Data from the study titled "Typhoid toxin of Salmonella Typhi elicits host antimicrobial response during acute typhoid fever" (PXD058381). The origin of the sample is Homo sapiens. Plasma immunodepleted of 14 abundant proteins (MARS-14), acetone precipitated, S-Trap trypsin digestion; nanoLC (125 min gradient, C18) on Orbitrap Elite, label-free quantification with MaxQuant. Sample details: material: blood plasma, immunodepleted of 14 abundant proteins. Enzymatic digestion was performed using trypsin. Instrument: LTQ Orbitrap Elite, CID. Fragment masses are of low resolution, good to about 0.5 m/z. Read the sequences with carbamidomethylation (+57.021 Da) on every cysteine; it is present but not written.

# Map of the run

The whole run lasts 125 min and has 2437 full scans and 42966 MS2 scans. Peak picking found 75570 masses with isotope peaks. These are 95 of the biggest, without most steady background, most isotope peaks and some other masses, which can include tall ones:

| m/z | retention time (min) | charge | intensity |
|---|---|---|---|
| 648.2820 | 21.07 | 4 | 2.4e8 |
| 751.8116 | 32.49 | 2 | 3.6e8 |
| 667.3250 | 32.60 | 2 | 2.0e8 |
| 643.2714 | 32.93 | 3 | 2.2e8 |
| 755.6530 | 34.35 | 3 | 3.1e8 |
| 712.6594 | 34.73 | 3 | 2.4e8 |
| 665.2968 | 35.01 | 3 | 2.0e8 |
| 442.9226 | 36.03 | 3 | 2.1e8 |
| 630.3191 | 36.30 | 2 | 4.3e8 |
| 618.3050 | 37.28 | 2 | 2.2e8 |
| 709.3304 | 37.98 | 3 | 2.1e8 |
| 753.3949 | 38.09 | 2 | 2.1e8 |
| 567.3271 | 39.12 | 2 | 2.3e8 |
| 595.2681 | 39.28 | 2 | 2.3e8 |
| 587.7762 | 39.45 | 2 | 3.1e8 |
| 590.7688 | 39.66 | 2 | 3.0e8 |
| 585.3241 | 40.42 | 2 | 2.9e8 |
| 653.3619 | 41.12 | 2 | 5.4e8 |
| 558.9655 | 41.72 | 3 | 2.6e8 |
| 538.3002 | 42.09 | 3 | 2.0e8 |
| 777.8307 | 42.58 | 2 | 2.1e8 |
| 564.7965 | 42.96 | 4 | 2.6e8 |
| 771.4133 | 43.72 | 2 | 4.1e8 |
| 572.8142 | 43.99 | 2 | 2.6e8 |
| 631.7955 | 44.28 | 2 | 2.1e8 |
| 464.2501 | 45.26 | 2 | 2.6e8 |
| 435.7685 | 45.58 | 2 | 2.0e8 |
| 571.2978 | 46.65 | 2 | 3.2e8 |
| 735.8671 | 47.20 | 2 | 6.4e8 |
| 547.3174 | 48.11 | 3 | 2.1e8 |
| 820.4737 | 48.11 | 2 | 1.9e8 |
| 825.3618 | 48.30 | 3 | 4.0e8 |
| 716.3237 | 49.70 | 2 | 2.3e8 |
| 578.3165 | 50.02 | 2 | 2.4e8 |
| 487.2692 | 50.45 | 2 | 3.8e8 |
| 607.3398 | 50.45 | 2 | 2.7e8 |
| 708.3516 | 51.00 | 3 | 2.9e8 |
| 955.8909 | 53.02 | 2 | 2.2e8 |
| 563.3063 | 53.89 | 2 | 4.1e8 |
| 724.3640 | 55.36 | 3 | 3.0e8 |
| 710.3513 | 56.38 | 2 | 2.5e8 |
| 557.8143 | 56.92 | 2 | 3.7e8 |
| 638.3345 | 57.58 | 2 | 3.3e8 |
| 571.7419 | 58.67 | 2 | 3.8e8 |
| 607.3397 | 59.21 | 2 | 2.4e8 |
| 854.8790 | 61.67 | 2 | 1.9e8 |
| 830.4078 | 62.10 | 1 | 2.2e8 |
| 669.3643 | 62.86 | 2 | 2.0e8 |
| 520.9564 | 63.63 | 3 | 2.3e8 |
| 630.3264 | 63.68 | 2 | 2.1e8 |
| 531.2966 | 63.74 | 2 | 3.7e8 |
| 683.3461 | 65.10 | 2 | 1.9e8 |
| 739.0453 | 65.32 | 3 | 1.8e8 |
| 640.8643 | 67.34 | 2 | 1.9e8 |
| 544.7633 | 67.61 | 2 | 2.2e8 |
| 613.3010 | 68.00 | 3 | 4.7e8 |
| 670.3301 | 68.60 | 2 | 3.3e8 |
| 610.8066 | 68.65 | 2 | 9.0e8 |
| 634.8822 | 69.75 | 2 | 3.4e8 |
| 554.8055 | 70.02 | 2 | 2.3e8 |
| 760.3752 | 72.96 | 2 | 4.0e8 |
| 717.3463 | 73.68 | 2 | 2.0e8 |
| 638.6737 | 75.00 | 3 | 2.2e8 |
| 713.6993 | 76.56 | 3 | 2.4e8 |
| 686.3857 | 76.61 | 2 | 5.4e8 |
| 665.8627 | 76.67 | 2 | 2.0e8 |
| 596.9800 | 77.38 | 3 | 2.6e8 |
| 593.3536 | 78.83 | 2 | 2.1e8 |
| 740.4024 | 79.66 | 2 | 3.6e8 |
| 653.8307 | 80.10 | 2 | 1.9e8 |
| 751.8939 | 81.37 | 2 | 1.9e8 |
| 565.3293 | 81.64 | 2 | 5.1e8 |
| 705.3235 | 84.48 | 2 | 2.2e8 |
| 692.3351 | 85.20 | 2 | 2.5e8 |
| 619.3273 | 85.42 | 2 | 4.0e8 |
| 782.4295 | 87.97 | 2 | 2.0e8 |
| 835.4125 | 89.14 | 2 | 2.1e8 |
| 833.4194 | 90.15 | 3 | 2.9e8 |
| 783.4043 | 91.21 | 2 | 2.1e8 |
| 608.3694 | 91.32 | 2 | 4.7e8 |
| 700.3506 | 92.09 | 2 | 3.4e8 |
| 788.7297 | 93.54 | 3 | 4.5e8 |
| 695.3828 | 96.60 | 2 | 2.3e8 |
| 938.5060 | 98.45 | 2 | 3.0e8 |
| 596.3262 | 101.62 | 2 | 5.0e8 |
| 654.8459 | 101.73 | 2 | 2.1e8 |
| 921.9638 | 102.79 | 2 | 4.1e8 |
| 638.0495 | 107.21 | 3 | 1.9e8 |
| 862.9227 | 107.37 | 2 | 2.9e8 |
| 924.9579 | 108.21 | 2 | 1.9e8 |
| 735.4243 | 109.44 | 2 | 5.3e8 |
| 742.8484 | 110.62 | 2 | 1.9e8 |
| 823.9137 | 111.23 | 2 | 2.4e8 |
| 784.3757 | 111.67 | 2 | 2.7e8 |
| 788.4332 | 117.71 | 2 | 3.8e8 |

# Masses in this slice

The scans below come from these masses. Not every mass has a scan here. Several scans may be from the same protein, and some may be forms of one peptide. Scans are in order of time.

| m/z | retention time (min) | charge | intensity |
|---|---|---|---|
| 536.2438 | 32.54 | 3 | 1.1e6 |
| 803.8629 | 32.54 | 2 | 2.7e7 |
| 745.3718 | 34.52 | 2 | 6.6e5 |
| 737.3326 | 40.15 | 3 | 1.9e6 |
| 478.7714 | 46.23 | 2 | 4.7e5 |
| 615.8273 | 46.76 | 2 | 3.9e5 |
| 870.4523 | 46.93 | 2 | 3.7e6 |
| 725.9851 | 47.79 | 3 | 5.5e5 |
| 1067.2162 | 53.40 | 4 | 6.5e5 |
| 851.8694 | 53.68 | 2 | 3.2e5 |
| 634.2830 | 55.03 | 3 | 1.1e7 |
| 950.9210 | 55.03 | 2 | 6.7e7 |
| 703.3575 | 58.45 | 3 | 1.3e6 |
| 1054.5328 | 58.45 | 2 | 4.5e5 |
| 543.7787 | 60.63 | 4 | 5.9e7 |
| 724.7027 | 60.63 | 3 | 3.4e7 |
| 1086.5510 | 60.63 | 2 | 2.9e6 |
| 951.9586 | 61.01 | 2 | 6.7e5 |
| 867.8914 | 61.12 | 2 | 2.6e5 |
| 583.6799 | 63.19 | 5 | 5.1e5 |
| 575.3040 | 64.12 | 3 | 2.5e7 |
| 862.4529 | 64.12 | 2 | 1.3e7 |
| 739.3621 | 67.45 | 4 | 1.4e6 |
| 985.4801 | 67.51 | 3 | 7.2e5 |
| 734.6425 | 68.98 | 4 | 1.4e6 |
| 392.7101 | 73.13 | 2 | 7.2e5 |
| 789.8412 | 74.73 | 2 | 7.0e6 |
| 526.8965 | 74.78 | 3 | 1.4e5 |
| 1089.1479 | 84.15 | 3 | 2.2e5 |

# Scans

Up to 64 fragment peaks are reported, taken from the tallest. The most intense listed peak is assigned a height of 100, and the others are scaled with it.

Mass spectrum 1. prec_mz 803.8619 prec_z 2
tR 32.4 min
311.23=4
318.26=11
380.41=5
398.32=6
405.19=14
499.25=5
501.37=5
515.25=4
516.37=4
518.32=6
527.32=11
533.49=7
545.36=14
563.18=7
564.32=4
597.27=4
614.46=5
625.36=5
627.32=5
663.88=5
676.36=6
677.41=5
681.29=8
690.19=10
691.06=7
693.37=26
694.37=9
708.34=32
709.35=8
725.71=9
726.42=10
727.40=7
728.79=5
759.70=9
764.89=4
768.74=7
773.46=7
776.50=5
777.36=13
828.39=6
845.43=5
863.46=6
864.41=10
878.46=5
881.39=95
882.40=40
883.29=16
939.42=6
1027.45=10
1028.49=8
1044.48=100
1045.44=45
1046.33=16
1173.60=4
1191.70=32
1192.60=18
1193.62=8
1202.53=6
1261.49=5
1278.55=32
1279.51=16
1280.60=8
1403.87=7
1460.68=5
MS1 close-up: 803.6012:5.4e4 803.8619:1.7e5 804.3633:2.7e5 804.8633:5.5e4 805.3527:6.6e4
What it could be:
- VGATSFYSTCQSNGK (secure, 99%)
Fragment annotation: b4-H2O at 311.23, y3 at 318.26, b5-H2O at 398.32, y4 at 405.19, y5-H2O at 515.25, y5-NH3 at 516.37, b6-H2O at 545.36, y6-NH3 at 676.36, y6 at 693.37, y6 M+1 at 694.37, b7-H2O at 708.34, b7-H2O M+1 at 709.35, b7 at 726.42, y7-H2O at 776.50, y7-NH3 at 777.36, y8-H2O at 863.46, y8-NH3 at 864.41, y8 at 881.39, y8 M+1 at 882.40, y9-NH3 at 1027.45, y9-NH3 M+1 at 1028.49, y9 at 1044.48, y9 M+1 at 1045.44, y10-H2O at 1173.60, y10 at 1191.70, y10 M+1 at 1192.60, b11 at 1202.53, y11 at 1278.55, y11 M+1 at 1279.51, b14 at 1460.68

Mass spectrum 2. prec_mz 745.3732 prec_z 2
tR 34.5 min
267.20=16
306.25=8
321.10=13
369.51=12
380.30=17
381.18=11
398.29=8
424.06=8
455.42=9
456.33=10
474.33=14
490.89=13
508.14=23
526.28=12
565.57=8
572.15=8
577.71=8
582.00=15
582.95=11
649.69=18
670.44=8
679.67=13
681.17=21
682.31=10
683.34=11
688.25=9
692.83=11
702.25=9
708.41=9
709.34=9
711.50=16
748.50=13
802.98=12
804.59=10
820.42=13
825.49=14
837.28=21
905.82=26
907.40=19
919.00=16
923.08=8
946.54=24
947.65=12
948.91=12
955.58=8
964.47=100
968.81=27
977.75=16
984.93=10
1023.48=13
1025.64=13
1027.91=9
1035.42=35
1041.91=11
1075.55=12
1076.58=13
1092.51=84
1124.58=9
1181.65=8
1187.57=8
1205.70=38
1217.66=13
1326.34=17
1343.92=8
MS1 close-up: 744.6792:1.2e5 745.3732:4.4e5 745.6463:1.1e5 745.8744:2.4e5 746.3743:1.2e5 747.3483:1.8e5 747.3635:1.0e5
What it could be:
- [Formyl]-KQLGAGSIEECAAK (favoured, 80%)
Fragment annotation: b2-H2O at 267.20, b3-H2O at 380.30, b3 at 398.29, b4 at 455.42, b5 at 526.28, b7 at 670.44, y7 at 820.42, y8 at 907.40, y9 at 964.47, b10-H2O at 1023.48, y10 at 1035.42, y11 at 1092.51, y12-H2O at 1187.57, y12 at 1205.70

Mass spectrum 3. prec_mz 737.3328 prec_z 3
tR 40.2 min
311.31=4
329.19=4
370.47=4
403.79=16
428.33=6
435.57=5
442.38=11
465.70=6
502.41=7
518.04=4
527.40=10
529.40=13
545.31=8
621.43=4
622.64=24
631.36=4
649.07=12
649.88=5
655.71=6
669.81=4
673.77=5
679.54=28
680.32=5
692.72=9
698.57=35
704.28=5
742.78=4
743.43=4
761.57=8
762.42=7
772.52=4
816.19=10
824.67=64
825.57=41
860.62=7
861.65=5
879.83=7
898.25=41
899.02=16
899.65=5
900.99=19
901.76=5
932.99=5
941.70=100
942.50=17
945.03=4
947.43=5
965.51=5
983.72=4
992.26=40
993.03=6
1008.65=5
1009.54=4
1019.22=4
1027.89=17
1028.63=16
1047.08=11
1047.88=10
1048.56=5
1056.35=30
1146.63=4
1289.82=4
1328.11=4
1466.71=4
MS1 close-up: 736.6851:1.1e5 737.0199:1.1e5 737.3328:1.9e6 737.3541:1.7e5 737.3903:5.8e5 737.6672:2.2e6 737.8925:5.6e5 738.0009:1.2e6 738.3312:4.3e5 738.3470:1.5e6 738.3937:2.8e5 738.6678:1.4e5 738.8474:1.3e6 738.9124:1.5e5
What it could be:
- VGATSFYSTCQSN[Deamidated]GKWSNSK (probable, 95%)
Fragment annotation: b4 at 329.19, y7++ at 403.79, b6-H2O at 545.31, y5 at 621.43, y11++ at 649.07, y18-H2O+++ at 679.54, y13++ at 742.78, y14++ at 824.67, y15++ at 898.25, y16++ at 941.70, y17++ at 992.26, y9 at 1008.65, y9 M+1 at 1009.54, y18++ at 1027.89, y19-H2O++ at 1047.08, y19++ at 1056.35

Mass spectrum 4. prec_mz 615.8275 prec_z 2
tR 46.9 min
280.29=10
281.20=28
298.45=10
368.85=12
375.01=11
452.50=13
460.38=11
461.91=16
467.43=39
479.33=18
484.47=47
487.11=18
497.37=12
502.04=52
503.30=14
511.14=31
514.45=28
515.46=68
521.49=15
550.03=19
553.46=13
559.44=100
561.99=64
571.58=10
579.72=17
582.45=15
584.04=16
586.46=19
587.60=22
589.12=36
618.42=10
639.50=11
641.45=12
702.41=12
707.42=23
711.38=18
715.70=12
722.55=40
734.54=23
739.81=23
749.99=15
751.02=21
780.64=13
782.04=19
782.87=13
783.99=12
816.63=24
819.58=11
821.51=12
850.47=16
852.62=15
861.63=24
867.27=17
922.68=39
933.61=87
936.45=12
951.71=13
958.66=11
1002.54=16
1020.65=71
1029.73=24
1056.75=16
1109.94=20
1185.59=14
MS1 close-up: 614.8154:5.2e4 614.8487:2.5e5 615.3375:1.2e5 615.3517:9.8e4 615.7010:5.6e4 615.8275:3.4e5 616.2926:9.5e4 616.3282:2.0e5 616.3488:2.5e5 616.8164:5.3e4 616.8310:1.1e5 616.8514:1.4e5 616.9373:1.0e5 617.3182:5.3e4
What it could be:
- LPSPNYVVADR (secure, 98%)
Fragment annotation: b3-H2O or y5++ at 280.29, b3 at 298.45, y4 at 460.38, y8++ at 467.43, y9++ at 511.14, y5 at 559.44, y6 at 722.55, b8-H2O at 852.62, y8 at 933.61, y9 at 1020.65, b10 at 1056.75

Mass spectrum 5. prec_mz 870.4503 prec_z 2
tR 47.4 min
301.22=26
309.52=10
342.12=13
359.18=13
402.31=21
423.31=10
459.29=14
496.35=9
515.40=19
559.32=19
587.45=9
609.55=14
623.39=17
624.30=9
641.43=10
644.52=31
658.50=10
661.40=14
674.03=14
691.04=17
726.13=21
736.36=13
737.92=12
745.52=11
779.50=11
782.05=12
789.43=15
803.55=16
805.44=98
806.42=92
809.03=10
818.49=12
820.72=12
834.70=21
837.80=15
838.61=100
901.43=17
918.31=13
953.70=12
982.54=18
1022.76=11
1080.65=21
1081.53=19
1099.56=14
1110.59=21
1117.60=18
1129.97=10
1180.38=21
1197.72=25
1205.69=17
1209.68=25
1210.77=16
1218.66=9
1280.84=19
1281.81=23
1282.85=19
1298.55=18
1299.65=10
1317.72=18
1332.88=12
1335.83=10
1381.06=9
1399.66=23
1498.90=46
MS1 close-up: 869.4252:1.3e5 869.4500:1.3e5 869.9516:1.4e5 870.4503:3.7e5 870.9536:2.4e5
What it could be:
- IKVTTSQDMLSIM[Oxidation]EK (secure, 99%)
Fragment annotation: y3 at 423.31, a5 at 515.40, y5 at 623.39, y5 M+1 at 624.30, y6 at 736.36, y8 at 982.54, b10-H2O at 1099.56, y9 at 1110.59, b10 at 1117.60, y10 at 1197.72, y11 at 1298.55, y11 M+1 at 1299.65, b12 at 1317.72, y12 at 1399.66, y13 at 1498.90

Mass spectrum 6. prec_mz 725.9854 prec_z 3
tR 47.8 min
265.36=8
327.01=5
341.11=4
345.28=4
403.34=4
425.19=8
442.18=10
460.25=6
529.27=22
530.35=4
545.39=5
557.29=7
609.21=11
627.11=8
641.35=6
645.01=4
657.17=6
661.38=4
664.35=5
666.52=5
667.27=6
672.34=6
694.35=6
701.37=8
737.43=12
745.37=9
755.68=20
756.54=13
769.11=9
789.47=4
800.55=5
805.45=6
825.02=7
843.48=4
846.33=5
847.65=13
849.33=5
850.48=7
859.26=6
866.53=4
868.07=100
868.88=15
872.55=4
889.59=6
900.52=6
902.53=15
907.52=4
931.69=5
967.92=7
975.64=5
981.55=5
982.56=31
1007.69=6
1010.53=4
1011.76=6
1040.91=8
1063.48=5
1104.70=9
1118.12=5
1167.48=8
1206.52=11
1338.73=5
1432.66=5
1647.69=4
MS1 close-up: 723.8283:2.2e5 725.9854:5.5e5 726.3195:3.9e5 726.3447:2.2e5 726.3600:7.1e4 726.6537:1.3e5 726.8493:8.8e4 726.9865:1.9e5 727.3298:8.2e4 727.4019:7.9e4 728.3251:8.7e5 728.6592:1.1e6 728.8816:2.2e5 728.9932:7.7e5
What it could be:
- PDNDPQGPWCYTTDPEKR (secure, 99%)
Fragment annotation: y4++ at 265.36, b3 at 327.01, b4-NH3 at 425.19, b4 at 442.18, y4 at 529.27, y4 M+1 at 530.35, b6 at 667.27, y6 at 745.37, y12++ at 755.68, y7 at 846.33, y14++ at 868.07, y16++ at 982.56, b10 at 1167.48, b14 at 1647.69

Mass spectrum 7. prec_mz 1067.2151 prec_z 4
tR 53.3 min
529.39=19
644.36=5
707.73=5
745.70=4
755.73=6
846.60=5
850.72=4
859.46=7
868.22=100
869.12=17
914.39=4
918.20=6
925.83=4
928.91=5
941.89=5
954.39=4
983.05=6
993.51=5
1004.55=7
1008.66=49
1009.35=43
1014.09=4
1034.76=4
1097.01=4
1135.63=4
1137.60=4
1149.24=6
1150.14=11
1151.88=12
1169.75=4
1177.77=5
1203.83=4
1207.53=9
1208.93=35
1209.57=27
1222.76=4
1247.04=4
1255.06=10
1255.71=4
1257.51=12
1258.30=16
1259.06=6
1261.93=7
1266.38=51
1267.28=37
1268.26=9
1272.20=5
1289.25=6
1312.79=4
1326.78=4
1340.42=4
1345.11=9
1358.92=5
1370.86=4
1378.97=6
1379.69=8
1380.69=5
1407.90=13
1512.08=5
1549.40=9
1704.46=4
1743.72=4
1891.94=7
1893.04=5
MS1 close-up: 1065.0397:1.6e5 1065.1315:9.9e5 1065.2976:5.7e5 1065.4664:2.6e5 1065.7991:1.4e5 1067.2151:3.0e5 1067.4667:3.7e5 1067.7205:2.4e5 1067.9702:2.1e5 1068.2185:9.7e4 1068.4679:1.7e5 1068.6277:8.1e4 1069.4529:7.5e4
What it could be:
- FSPATHPSEGLEENYCRNPDN[Deamidated]DPQGPWCYTTDPEKR (uncertain, 45%)
- FSPATHPSEGLEEN[Deamidated]YCRNPDNDPQGPWCYTTDPEKR (outside chance, 10%)
- FSPATHPSEGLEENYCRN[Deamidated]PDNDPQGPWCYTTDPEKR (outside chance, 10%)
- FSPATHPSEGLEENYCRNPDNDPQ[Deamidated]GPWCYTTDPEKR (outside chance, 10%)
Too few site-determining ions to place the modification firmly.
Fragment annotation (first sequence): y4 at 529.39, y5 at 644.36, y7 at 846.60, y14++ at 868.22, b9 at 954.39, y16++ at 983.05, b10-H2O at 993.51, y8 at 1009.35, b20++ at 1151.88, b21++ at 1208.93, y31+++ at 1255.06, b22-H2O++ at 1257.51, b22++ at 1266.38, b25++ at 1407.90, b27++ at 1549.40

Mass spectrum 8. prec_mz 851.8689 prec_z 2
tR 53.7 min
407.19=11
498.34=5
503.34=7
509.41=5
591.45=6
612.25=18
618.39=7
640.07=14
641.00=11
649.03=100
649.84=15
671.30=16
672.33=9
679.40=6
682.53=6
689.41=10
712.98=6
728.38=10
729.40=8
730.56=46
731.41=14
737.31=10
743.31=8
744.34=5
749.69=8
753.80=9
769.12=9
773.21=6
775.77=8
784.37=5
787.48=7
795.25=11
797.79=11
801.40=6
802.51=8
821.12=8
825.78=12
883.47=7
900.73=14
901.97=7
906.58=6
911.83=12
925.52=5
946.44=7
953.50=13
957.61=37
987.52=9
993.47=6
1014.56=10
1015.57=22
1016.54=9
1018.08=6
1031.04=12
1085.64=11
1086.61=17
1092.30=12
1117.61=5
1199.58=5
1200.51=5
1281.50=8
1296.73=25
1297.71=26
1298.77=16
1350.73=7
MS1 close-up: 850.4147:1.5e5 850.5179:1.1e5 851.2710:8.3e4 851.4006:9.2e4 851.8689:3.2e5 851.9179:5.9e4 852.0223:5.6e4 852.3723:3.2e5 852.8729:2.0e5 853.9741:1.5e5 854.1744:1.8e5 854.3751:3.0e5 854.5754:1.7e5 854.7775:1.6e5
What it could be:
- ENYPNAGLTMNYCR (secure, 99%)
Fragment annotation: b3 at 407.19, y3 at 498.34, y4 at 612.25, b5 at 618.39, y11++ at 649.03, b6-H2O at 671.30, b6 at 689.41, b7-H2O at 728.38, y12++ at 730.56, y5 at 743.31, y5 M+1 at 744.34, y13++ at 787.48, y7 at 957.61, y8 at 1014.56, y9 at 1085.64, y10 at 1199.58, y11 at 1296.73, y11 M+1 at 1297.71, b12-H2O at 1350.73

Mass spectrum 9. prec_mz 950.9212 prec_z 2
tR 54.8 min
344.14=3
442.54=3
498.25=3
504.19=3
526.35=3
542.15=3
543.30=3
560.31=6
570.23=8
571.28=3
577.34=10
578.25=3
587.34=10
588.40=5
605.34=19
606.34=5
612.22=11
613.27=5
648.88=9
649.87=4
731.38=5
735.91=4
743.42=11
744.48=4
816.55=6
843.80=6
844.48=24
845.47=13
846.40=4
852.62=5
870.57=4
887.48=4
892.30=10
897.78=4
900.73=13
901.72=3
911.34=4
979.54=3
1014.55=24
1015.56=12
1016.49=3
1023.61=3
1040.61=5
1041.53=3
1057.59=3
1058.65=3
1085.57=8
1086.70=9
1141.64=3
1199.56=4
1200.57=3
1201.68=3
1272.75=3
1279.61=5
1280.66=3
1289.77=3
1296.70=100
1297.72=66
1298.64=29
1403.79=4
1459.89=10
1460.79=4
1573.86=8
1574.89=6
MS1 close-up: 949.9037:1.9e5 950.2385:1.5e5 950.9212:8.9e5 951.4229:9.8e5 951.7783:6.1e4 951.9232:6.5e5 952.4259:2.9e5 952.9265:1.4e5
Compared with scan 8, the neutral mass is about 198.10 Da heavier. The peaks in common include scan 8's y3, y4, y5, y8, y9, y10, y11 and y11++. Shifted by that mass: scan 8's b3 to 605.34 (b5 here), b5 to 816.55 (b7 here), b6 to 887.48 (b8 here).
What it could be:
- TPENYPNAGLTMNYCR (secure, 99%)
Fragment annotation: y3 at 498.25, a5 at 577.34, b5-H2O at 587.34, b5 at 605.34, b5 M+1 at 606.34, y4 at 612.22, y4 M+1 at 613.27, y11++ at 648.88, y5 at 743.42, y5 M+1 at 744.48, b7 at 816.55, y6 at 844.48, y6 M+1 at 845.47, b8-NH3 at 870.57, b8 at 887.48, y15++ at 900.73, y8 at 1014.55, y8 M+1 at 1015.56, b10-NH3 at 1040.61, b10-NH3 M+1 at 1041.53, b10 at 1057.59, y9 at 1085.57, b11-NH3 at 1141.64, y10 at 1199.56, y10 M+1 at 1200.57, b12-NH3 at 1272.75, y11-NH3 at 1279.61, y11-NH3 M+1 at 1280.66, b12 at 1289.77, y11 at 1296.70, y11 M+1 at 1297.72, b13 at 1403.79, y12 at 1459.89, y12 M+1 at 1460.79, y13 at 1573.86, y13 M+1 at 1574.89

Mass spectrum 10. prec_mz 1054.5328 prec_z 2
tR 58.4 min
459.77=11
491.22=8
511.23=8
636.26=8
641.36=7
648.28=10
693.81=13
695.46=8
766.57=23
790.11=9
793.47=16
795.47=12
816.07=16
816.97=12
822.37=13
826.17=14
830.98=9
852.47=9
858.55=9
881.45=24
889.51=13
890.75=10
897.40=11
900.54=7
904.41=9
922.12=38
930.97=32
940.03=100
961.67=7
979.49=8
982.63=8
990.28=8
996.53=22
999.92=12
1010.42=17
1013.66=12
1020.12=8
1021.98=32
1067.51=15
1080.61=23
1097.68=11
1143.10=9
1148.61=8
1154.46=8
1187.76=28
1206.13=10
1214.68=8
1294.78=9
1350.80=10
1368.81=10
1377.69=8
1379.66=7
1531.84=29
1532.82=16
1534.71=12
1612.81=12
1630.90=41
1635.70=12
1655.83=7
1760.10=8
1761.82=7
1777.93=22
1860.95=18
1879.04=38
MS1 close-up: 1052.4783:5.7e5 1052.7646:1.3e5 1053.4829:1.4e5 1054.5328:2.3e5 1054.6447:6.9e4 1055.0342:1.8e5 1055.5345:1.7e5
What it could be:
- EVKVEKPTADAEAYVFTPN (secure, 99%)
Fragment annotation: b6-H2O at 695.46, b14++ at 766.57, b7-NH3 or y7-H2O at 793.47, b15++ at 816.07, b16++ at 889.51, b17++ at 940.03, b9 at 982.63, y18++ at 990.28, b10-NH3 at 1080.61, b10 at 1097.68, b13-H2O at 1350.80, b13 at 1368.81, y13-H2O at 1377.69, b14 at 1531.84, b14 M+1 at 1532.82, b15-H2O at 1612.81, b15 at 1630.90, b16 at 1777.93, b17-H2O at 1860.95, b17 at 1879.04

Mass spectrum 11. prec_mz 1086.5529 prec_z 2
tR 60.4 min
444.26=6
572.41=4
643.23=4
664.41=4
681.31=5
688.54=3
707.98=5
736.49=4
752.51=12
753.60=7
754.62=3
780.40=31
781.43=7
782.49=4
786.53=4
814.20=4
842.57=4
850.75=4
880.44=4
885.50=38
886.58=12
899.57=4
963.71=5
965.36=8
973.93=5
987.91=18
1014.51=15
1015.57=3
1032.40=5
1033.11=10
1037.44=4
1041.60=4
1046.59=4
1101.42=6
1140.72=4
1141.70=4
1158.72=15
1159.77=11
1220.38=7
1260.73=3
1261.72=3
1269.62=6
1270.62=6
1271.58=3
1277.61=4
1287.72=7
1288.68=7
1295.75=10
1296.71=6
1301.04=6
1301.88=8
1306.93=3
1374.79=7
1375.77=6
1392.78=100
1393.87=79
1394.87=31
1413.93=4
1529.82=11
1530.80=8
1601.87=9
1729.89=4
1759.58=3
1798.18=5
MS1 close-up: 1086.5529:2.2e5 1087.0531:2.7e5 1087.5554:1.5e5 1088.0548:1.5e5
What it could be:
- VVGGCVAHPHSWPWQVSLR (secure, 99%)
Fragment annotation: b6 at 572.41, b7 at 643.23, a8 at 752.51, b8 at 780.40, b8 M+1 at 781.43, y7 at 885.50, y7 M+1 at 886.58, y17++ at 987.91, b10 at 1014.51, b10 M+1 at 1015.57, b11 at 1101.42, y9-H2O at 1140.72, y9 at 1158.72, y9 M+1 at 1159.77, b12-H2O at 1269.62, y10-H2O at 1277.61, b12 at 1287.72, b12 M+1 at 1288.68, y10 at 1295.75, y10 M+1 at 1296.71, y11-H2O at 1374.79, y11 at 1392.78, y11 M+1 at 1393.87, y12 at 1529.82, y12 M+1 at 1530.80

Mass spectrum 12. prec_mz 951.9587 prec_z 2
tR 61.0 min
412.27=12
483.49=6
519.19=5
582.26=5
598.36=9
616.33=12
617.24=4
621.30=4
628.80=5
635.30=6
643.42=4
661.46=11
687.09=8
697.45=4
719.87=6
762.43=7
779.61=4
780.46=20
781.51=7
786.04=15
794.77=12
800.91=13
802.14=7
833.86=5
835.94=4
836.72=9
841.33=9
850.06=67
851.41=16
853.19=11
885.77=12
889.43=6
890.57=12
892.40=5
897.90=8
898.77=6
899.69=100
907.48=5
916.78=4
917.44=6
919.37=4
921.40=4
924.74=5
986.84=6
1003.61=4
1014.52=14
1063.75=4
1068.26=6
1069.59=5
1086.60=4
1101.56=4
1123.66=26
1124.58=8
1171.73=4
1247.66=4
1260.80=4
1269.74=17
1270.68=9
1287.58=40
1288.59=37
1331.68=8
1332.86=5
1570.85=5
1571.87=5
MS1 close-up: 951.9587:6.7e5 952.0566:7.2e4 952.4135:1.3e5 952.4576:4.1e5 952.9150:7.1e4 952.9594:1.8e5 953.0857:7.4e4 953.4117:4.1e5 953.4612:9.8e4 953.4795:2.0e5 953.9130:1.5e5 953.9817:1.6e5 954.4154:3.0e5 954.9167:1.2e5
Relative to scan 11, the neutral mass is about 269.19 Da lighter. The peaks in common include that scan's b7, b8, b10, b11 and b12. Shifted by that mass, divided by the ion's charge: that scan's y7 to 616.33 (y5 here), y9 to 889.43 (y7 here), y11 to 1123.66 (y9 here), y17++ to 853.19 (y15++ here).
What it could be:
- VVGGCVAHPHSWPWQVS (secure, 99%)
Fragment annotation: y4 at 519.19, y5-H2O at 598.36, y5 at 616.33, y5 M+1 at 617.24, b7 at 643.42, b8-H2O at 762.43, b8 at 780.46, b8 M+1 at 781.51, b14++ at 786.04, b15++ at 850.06, y15++ at 853.19, y7 at 889.43, b16-H2O++ at 890.57, b16++ at 899.69, b10 at 1014.52, b11 at 1101.56, y9 at 1123.66, y9 M+1 at 1124.58, b12-H2O at 1269.74, b12-H2O M+1 at 1270.68, b12 at 1287.58, b12 M+1 at 1288.59, y11 at 1331.68, y11 M+1 at 1332.86, b14 at 1570.85, b14 M+1 at 1571.87

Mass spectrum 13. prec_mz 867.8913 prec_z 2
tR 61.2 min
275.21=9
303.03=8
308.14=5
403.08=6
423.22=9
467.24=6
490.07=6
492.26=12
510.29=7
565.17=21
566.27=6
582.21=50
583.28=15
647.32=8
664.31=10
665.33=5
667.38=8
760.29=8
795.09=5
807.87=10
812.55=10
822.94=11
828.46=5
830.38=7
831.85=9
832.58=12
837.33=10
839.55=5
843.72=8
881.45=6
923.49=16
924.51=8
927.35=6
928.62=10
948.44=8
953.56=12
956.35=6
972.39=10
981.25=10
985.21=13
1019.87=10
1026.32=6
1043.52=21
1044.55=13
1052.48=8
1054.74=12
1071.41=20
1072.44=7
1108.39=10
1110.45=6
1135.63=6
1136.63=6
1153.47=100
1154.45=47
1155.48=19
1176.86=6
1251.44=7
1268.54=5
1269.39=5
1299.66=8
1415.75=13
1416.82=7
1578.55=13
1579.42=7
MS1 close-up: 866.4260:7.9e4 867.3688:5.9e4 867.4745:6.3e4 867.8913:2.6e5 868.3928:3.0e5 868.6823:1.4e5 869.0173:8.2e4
What it could be:
- RYFDTECVPMNFR (secure, 99%)
Fragment annotation: b2-NH3 at 303.03, b3 at 467.24, b4-NH3 at 565.17, b4-NH3 M+1 at 566.27, b4 at 582.21, b4 M+1 at 583.28, y5-NH3 at 647.32, y5 at 664.31, y7 at 923.49, y7 M+1 at 924.51, b7 at 972.39, y8 at 1052.48, b8 at 1071.41, b8 M+1 at 1072.44, y9-H2O at 1135.63, y9 at 1153.47, y9 M+1 at 1154.45, y10-NH3 at 1251.44, y10 at 1268.54, y10 M+1 at 1269.39, b10 at 1299.66, y11 at 1415.75, y11 M+1 at 1416.82, y12 at 1578.55, y12 M+1 at 1579.42

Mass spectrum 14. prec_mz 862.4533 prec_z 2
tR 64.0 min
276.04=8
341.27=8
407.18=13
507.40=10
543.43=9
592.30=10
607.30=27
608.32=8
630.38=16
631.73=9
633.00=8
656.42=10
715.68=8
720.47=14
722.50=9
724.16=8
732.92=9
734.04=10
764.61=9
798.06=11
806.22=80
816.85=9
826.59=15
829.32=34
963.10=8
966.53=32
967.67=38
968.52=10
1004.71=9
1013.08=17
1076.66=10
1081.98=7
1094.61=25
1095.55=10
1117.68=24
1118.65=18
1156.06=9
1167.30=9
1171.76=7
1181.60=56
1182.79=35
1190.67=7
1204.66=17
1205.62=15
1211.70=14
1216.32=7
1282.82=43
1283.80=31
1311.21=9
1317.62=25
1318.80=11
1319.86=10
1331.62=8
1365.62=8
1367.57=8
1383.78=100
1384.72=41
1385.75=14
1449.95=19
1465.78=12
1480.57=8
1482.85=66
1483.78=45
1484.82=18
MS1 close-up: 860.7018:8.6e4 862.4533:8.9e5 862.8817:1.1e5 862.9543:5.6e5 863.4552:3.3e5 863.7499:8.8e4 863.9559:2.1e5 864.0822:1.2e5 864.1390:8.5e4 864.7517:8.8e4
Compared with scan 5, the neutral mass is about 15.99 Da lighter. The peaks in common include that scan's b10 and b12. Moved by the same mass: scan 5's y3 to 407.18, y5 to 607.30, y6 to 720.47, y8 to 966.53, y9 to 1094.61.
What it could be:
- IKVTTSQDMLSIMEK (secure, 99%)
Fragment annotation: y2 at 276.04, b3 at 341.27, y3 at 407.18, b5 at 543.43, y5 at 607.30, y5 M+1 at 608.32, b6 at 630.38, y6 at 720.47, y14++ at 806.22, y8 at 966.53, b9 at 1004.71, y9-H2O at 1076.66, y9 at 1094.61, y9 M+1 at 1095.55, b10 at 1117.68, b10 M+1 at 1118.65, y10 at 1181.60, y10 M+1 at 1182.79, b11 at 1204.66, b11 M+1 at 1205.62, y11 at 1282.82, y11 M+1 at 1283.80, b12 at 1317.62, b12 M+1 at 1318.80, y12-H2O at 1365.62, y12 at 1383.78, y12 M+1 at 1384.72, y13-NH3 at 1465.78, y13 at 1482.85, y13 M+1 at 1483.78

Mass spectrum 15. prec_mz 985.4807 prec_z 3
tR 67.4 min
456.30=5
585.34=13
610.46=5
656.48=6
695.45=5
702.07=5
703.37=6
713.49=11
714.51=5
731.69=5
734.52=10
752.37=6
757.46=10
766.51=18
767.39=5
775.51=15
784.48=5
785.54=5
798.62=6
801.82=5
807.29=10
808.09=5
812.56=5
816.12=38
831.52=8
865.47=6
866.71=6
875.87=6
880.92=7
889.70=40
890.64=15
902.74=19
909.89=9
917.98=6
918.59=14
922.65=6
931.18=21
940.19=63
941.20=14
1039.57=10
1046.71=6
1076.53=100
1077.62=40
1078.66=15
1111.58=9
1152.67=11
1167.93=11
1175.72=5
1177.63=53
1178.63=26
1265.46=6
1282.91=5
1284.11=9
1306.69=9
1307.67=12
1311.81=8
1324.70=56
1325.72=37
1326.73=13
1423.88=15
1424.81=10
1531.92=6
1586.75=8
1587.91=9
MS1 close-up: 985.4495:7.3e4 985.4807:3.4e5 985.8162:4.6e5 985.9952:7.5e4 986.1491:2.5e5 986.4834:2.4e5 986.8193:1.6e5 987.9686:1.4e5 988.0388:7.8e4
Relative to scan 10, the neutral mass is about 846.37 Da heavier. Shared peaks include that scan's b14, b14++, b15++, b16++ and b17++.
What it could be:
- EVKVEKPTADAEAYVFTPNMICAGGEK (secure, 99%)
Fragment annotation: b5 at 585.34, b6-H2O at 695.45, y13-H2O++ at 703.37, b6 at 713.49, b6 M+1 at 714.51, y7 at 734.52, b14-H2O++ at 757.46, b14++ at 766.51, b15++ at 816.12, y8 at 865.47, b16++ at 889.70, y25+++ at 909.89, b17-H2O++ or b26-H2O+++ at 931.18, b17++ at 940.19, y10 at 1076.53, y10 M+1 at 1077.62, b21++ at 1167.93, y11 at 1177.63, y11 M+1 at 1178.63, y12-H2O at 1306.69, y12-NH3 at 1307.67, b24++ at 1311.81, y12 at 1324.70, y12 M+1 at 1325.72, y13 at 1423.88, y13 M+1 at 1424.81, b14 at 1531.92, y14 at 1586.75, y14 M+1 at 1587.91

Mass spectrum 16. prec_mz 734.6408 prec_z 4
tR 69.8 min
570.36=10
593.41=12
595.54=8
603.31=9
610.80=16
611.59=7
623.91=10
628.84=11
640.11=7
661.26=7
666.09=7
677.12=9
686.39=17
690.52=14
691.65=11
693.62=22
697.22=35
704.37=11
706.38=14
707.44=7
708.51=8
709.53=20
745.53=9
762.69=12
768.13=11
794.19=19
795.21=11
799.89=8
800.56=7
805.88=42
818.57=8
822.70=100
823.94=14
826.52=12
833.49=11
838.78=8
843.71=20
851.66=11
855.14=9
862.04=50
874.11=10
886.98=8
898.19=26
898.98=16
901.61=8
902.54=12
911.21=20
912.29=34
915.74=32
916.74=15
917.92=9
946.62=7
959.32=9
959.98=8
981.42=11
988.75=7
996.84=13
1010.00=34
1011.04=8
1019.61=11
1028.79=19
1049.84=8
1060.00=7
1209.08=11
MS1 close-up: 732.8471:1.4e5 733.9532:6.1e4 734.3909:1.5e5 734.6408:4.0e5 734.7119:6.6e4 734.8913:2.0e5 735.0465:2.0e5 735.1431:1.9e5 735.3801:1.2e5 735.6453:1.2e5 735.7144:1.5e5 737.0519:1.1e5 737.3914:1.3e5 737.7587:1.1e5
What it could be:
- DKYILQGVTSWGLGCARPNKPGVYVR via the M+1 peak (uncertain, 50%)
- DKYILQGVTSWGLGCARPN[Deamidated]KPGVYVR (outside chance, 25%)
- DKYILQ[Deamidated]GVTSWGLGCARPNKPGVYVR (outside chance, 5%)
Fragment annotation (first sequence): y5 at 593.41, y6 at 690.52, y14++ at 794.19, y22+++ at 805.88, y15++ at 822.70, y16++ at 915.74, y17++ at 959.32, y18++ at 1010.00

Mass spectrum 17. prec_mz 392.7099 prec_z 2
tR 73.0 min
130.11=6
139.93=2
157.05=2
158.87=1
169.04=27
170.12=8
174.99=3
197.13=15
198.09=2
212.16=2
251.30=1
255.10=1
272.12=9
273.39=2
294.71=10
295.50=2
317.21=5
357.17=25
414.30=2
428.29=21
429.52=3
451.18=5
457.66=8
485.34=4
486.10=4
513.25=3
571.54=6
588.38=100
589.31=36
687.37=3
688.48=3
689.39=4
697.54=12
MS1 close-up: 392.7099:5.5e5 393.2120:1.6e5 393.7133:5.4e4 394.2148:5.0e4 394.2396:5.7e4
What it could be:
- PVCGVPR (secure, 99%)
Fragment annotation: a2 at 169.04, y1 at 174.99, b2 at 197.13, y2-NH3 at 255.10, y2 at 272.12, y5++ at 294.71, b3 at 357.17, b4 at 414.30, y4 at 428.29, a5 at 485.34, b5 at 513.25, y5 at 588.38, y5 M+1 at 589.31, y6 at 687.37

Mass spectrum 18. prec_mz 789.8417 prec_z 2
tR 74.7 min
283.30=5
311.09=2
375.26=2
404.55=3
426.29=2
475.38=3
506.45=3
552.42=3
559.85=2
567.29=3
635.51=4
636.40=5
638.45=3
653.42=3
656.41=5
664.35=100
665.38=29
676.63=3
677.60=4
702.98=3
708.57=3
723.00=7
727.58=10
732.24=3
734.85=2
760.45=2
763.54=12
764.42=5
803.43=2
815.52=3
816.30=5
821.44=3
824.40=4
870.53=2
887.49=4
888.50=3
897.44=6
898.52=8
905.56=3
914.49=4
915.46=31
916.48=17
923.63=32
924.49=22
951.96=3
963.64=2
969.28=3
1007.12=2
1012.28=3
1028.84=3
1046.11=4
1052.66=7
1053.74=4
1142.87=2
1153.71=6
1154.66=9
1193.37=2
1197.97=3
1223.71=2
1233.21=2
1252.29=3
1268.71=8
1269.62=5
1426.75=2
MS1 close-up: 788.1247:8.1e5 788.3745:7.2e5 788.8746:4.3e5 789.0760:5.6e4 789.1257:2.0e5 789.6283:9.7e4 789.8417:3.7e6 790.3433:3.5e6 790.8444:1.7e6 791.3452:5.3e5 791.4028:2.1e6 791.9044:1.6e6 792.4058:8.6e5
Compared with scan 13, this peptide measures about 156.10 Da lighter. Recurring here: scan 13's y5, y7, y8, y9 and y10. Shifted by that mass: that scan's b4 to 426.29 (b3 here), b7 to 816.30 (b6 here), b8 to 915.46 (b7 here).
What it could be:
- YFDTECVPMNFR (secure, 99%)
Fragment annotation: a2 at 283.30, b3 at 426.29, y4 at 567.29, b5-H2O at 638.45, b5 at 656.41, y5 at 664.35, y5 M+1 at 665.38, y11++ at 708.57, y6 at 763.54, y6 M+1 at 764.42, b6 at 816.30, a7 at 887.49, b7-H2O at 897.44, y7-H2O at 905.56, b7 at 915.46, b7 M+1 at 916.48, y7 at 923.63, y7 M+1 at 924.49, y8 at 1052.66, y8 M+1 at 1053.74, y9 at 1153.71, y10 at 1268.71, y10 M+1 at 1269.62

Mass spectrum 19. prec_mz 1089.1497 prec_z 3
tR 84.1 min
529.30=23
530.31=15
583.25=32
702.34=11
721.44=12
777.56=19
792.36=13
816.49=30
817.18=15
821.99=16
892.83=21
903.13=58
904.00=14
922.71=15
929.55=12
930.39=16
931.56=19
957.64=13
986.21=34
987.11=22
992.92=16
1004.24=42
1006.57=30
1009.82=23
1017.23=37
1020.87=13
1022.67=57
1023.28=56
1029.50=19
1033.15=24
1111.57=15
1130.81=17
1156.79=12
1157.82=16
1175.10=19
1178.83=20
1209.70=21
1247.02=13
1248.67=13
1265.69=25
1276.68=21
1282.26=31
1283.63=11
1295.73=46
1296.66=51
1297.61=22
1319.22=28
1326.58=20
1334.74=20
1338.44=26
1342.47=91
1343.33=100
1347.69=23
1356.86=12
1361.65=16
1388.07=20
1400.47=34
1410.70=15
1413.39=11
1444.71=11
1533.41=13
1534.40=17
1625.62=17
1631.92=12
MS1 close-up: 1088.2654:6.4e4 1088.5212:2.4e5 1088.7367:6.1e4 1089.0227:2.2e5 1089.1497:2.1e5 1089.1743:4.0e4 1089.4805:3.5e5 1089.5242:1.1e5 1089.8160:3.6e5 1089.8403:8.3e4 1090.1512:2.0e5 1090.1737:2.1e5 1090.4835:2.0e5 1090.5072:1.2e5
What it could be:
- [Formyl]-VQSTELCAGHLAGGTDSCQGDSGGPLVCFEK (outside chance, 30%)
Fragment annotation: y4 at 583.25, y14++ or y6-H2O at 777.56, y8-H2O at 931.56, y18++ at 957.64, y19++ at 986.21, y29+++ at 1004.24, y9 at 1006.57, b20++ at 1029.50, b10 at 1111.57, b22++ at 1130.81, y23++ at 1175.10, y12-NH3 at 1248.67, y12 at 1265.69, b26-H2O++ at 1283.63, b12 at 1295.73, b13-H2O at 1334.74, b27++ at 1342.47, b28-H2O++ at 1413.39

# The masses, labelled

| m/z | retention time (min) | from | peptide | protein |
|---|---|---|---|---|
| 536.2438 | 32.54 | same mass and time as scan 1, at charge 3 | VGATSFYSTCQSNGK | C1S |
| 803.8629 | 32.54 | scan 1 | VGATSFYSTCQSNGK | C1S |
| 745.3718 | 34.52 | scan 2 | [Formyl]-KQLGAGSIEECAAK (uncertain) | PLG, if the peptide is right |
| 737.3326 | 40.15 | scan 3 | VGATSFYSTCQSN[Deamidated]GKWSNSK | C1S |
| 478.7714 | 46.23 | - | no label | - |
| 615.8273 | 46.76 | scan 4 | LPSPNYVVADR | PLG |
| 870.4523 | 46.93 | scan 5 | IKVTTSQDMLSIM[Oxidation]EK | SERPING1 |
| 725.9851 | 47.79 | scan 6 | PDNDPQGPWCYTTDPEKR | PLG |
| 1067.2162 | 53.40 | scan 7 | FSPATHPSEGLEENYCRNPDN[Deamidated]DPQGPWCYTTDPEKR (only a guess) | PLG, if the peptide is right |
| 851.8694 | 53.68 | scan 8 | ENYPNAGLTMNYCR | PLG |
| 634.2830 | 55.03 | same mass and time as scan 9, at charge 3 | TPENYPNAGLTMNYCR | PLG |
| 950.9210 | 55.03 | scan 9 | TPENYPNAGLTMNYCR | PLG |
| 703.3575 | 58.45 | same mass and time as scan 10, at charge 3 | EVKVEKPTADAEAYVFTPN | C1S |
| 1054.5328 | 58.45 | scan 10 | EVKVEKPTADAEAYVFTPN | C1S |
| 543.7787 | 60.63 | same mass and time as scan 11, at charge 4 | VVGGCVAHPHSWPWQVSLR | PLG |
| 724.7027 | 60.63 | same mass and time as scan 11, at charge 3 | VVGGCVAHPHSWPWQVSLR | PLG |
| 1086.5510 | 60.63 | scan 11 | VVGGCVAHPHSWPWQVSLR | PLG |
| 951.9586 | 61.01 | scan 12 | VVGGCVAHPHSWPWQVS | PLG |
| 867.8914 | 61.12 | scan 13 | RYFDTECVPMNFR | SERPINA10 |
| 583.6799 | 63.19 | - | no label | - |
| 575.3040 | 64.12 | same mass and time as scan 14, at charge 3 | IKVTTSQDMLSIMEK | SERPING1 |
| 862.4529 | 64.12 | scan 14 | IKVTTSQDMLSIMEK | SERPING1 |
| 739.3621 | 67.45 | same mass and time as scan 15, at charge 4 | EVKVEKPTADAEAYVFTPNMICAGGEK | C1S |
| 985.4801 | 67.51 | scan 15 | EVKVEKPTADAEAYVFTPNMICAGGEK | C1S |
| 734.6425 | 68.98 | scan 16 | DKYILQGVTSWGLGCARPNKPGVYVR via the M+1 peak (uncertain) | PLG, if the peptide is right |
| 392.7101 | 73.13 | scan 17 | PVCGVPR | C1S |
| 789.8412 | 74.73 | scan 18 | YFDTECVPMNFR | SERPINA10 |
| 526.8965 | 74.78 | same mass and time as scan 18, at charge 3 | YFDTECVPMNFR | SERPINA10 |
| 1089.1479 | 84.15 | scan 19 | [Formyl]-VQSTELCAGHLAGGTDSCQGDSGGPLVCFEK (only a guess) | PLG, if the peptide is right |

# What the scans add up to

- Scans 1, 3, 10, 15 and 17: 5 peptides of Complement C1s subcomponent (C1S, P09871). These scans cover residues 332-351, 423-429 and 597-623 of its 688 residues.
- Scans 4, 6, 8, 9, 11 and 12: 6 peptides of Plasminogen (PLG, P00747). These scans cover residues 155-172, 412-427, 581-599 and 686-696 of its 810 residues. Scans 2, 7, 16 and 19 may belong here too.
- Scans 13 and 18: 2 peptides of Protein Z-dependent protease inhibitor (SERPINA10, Q9UK55). These scans cover residues 184-196 of its 444 residues.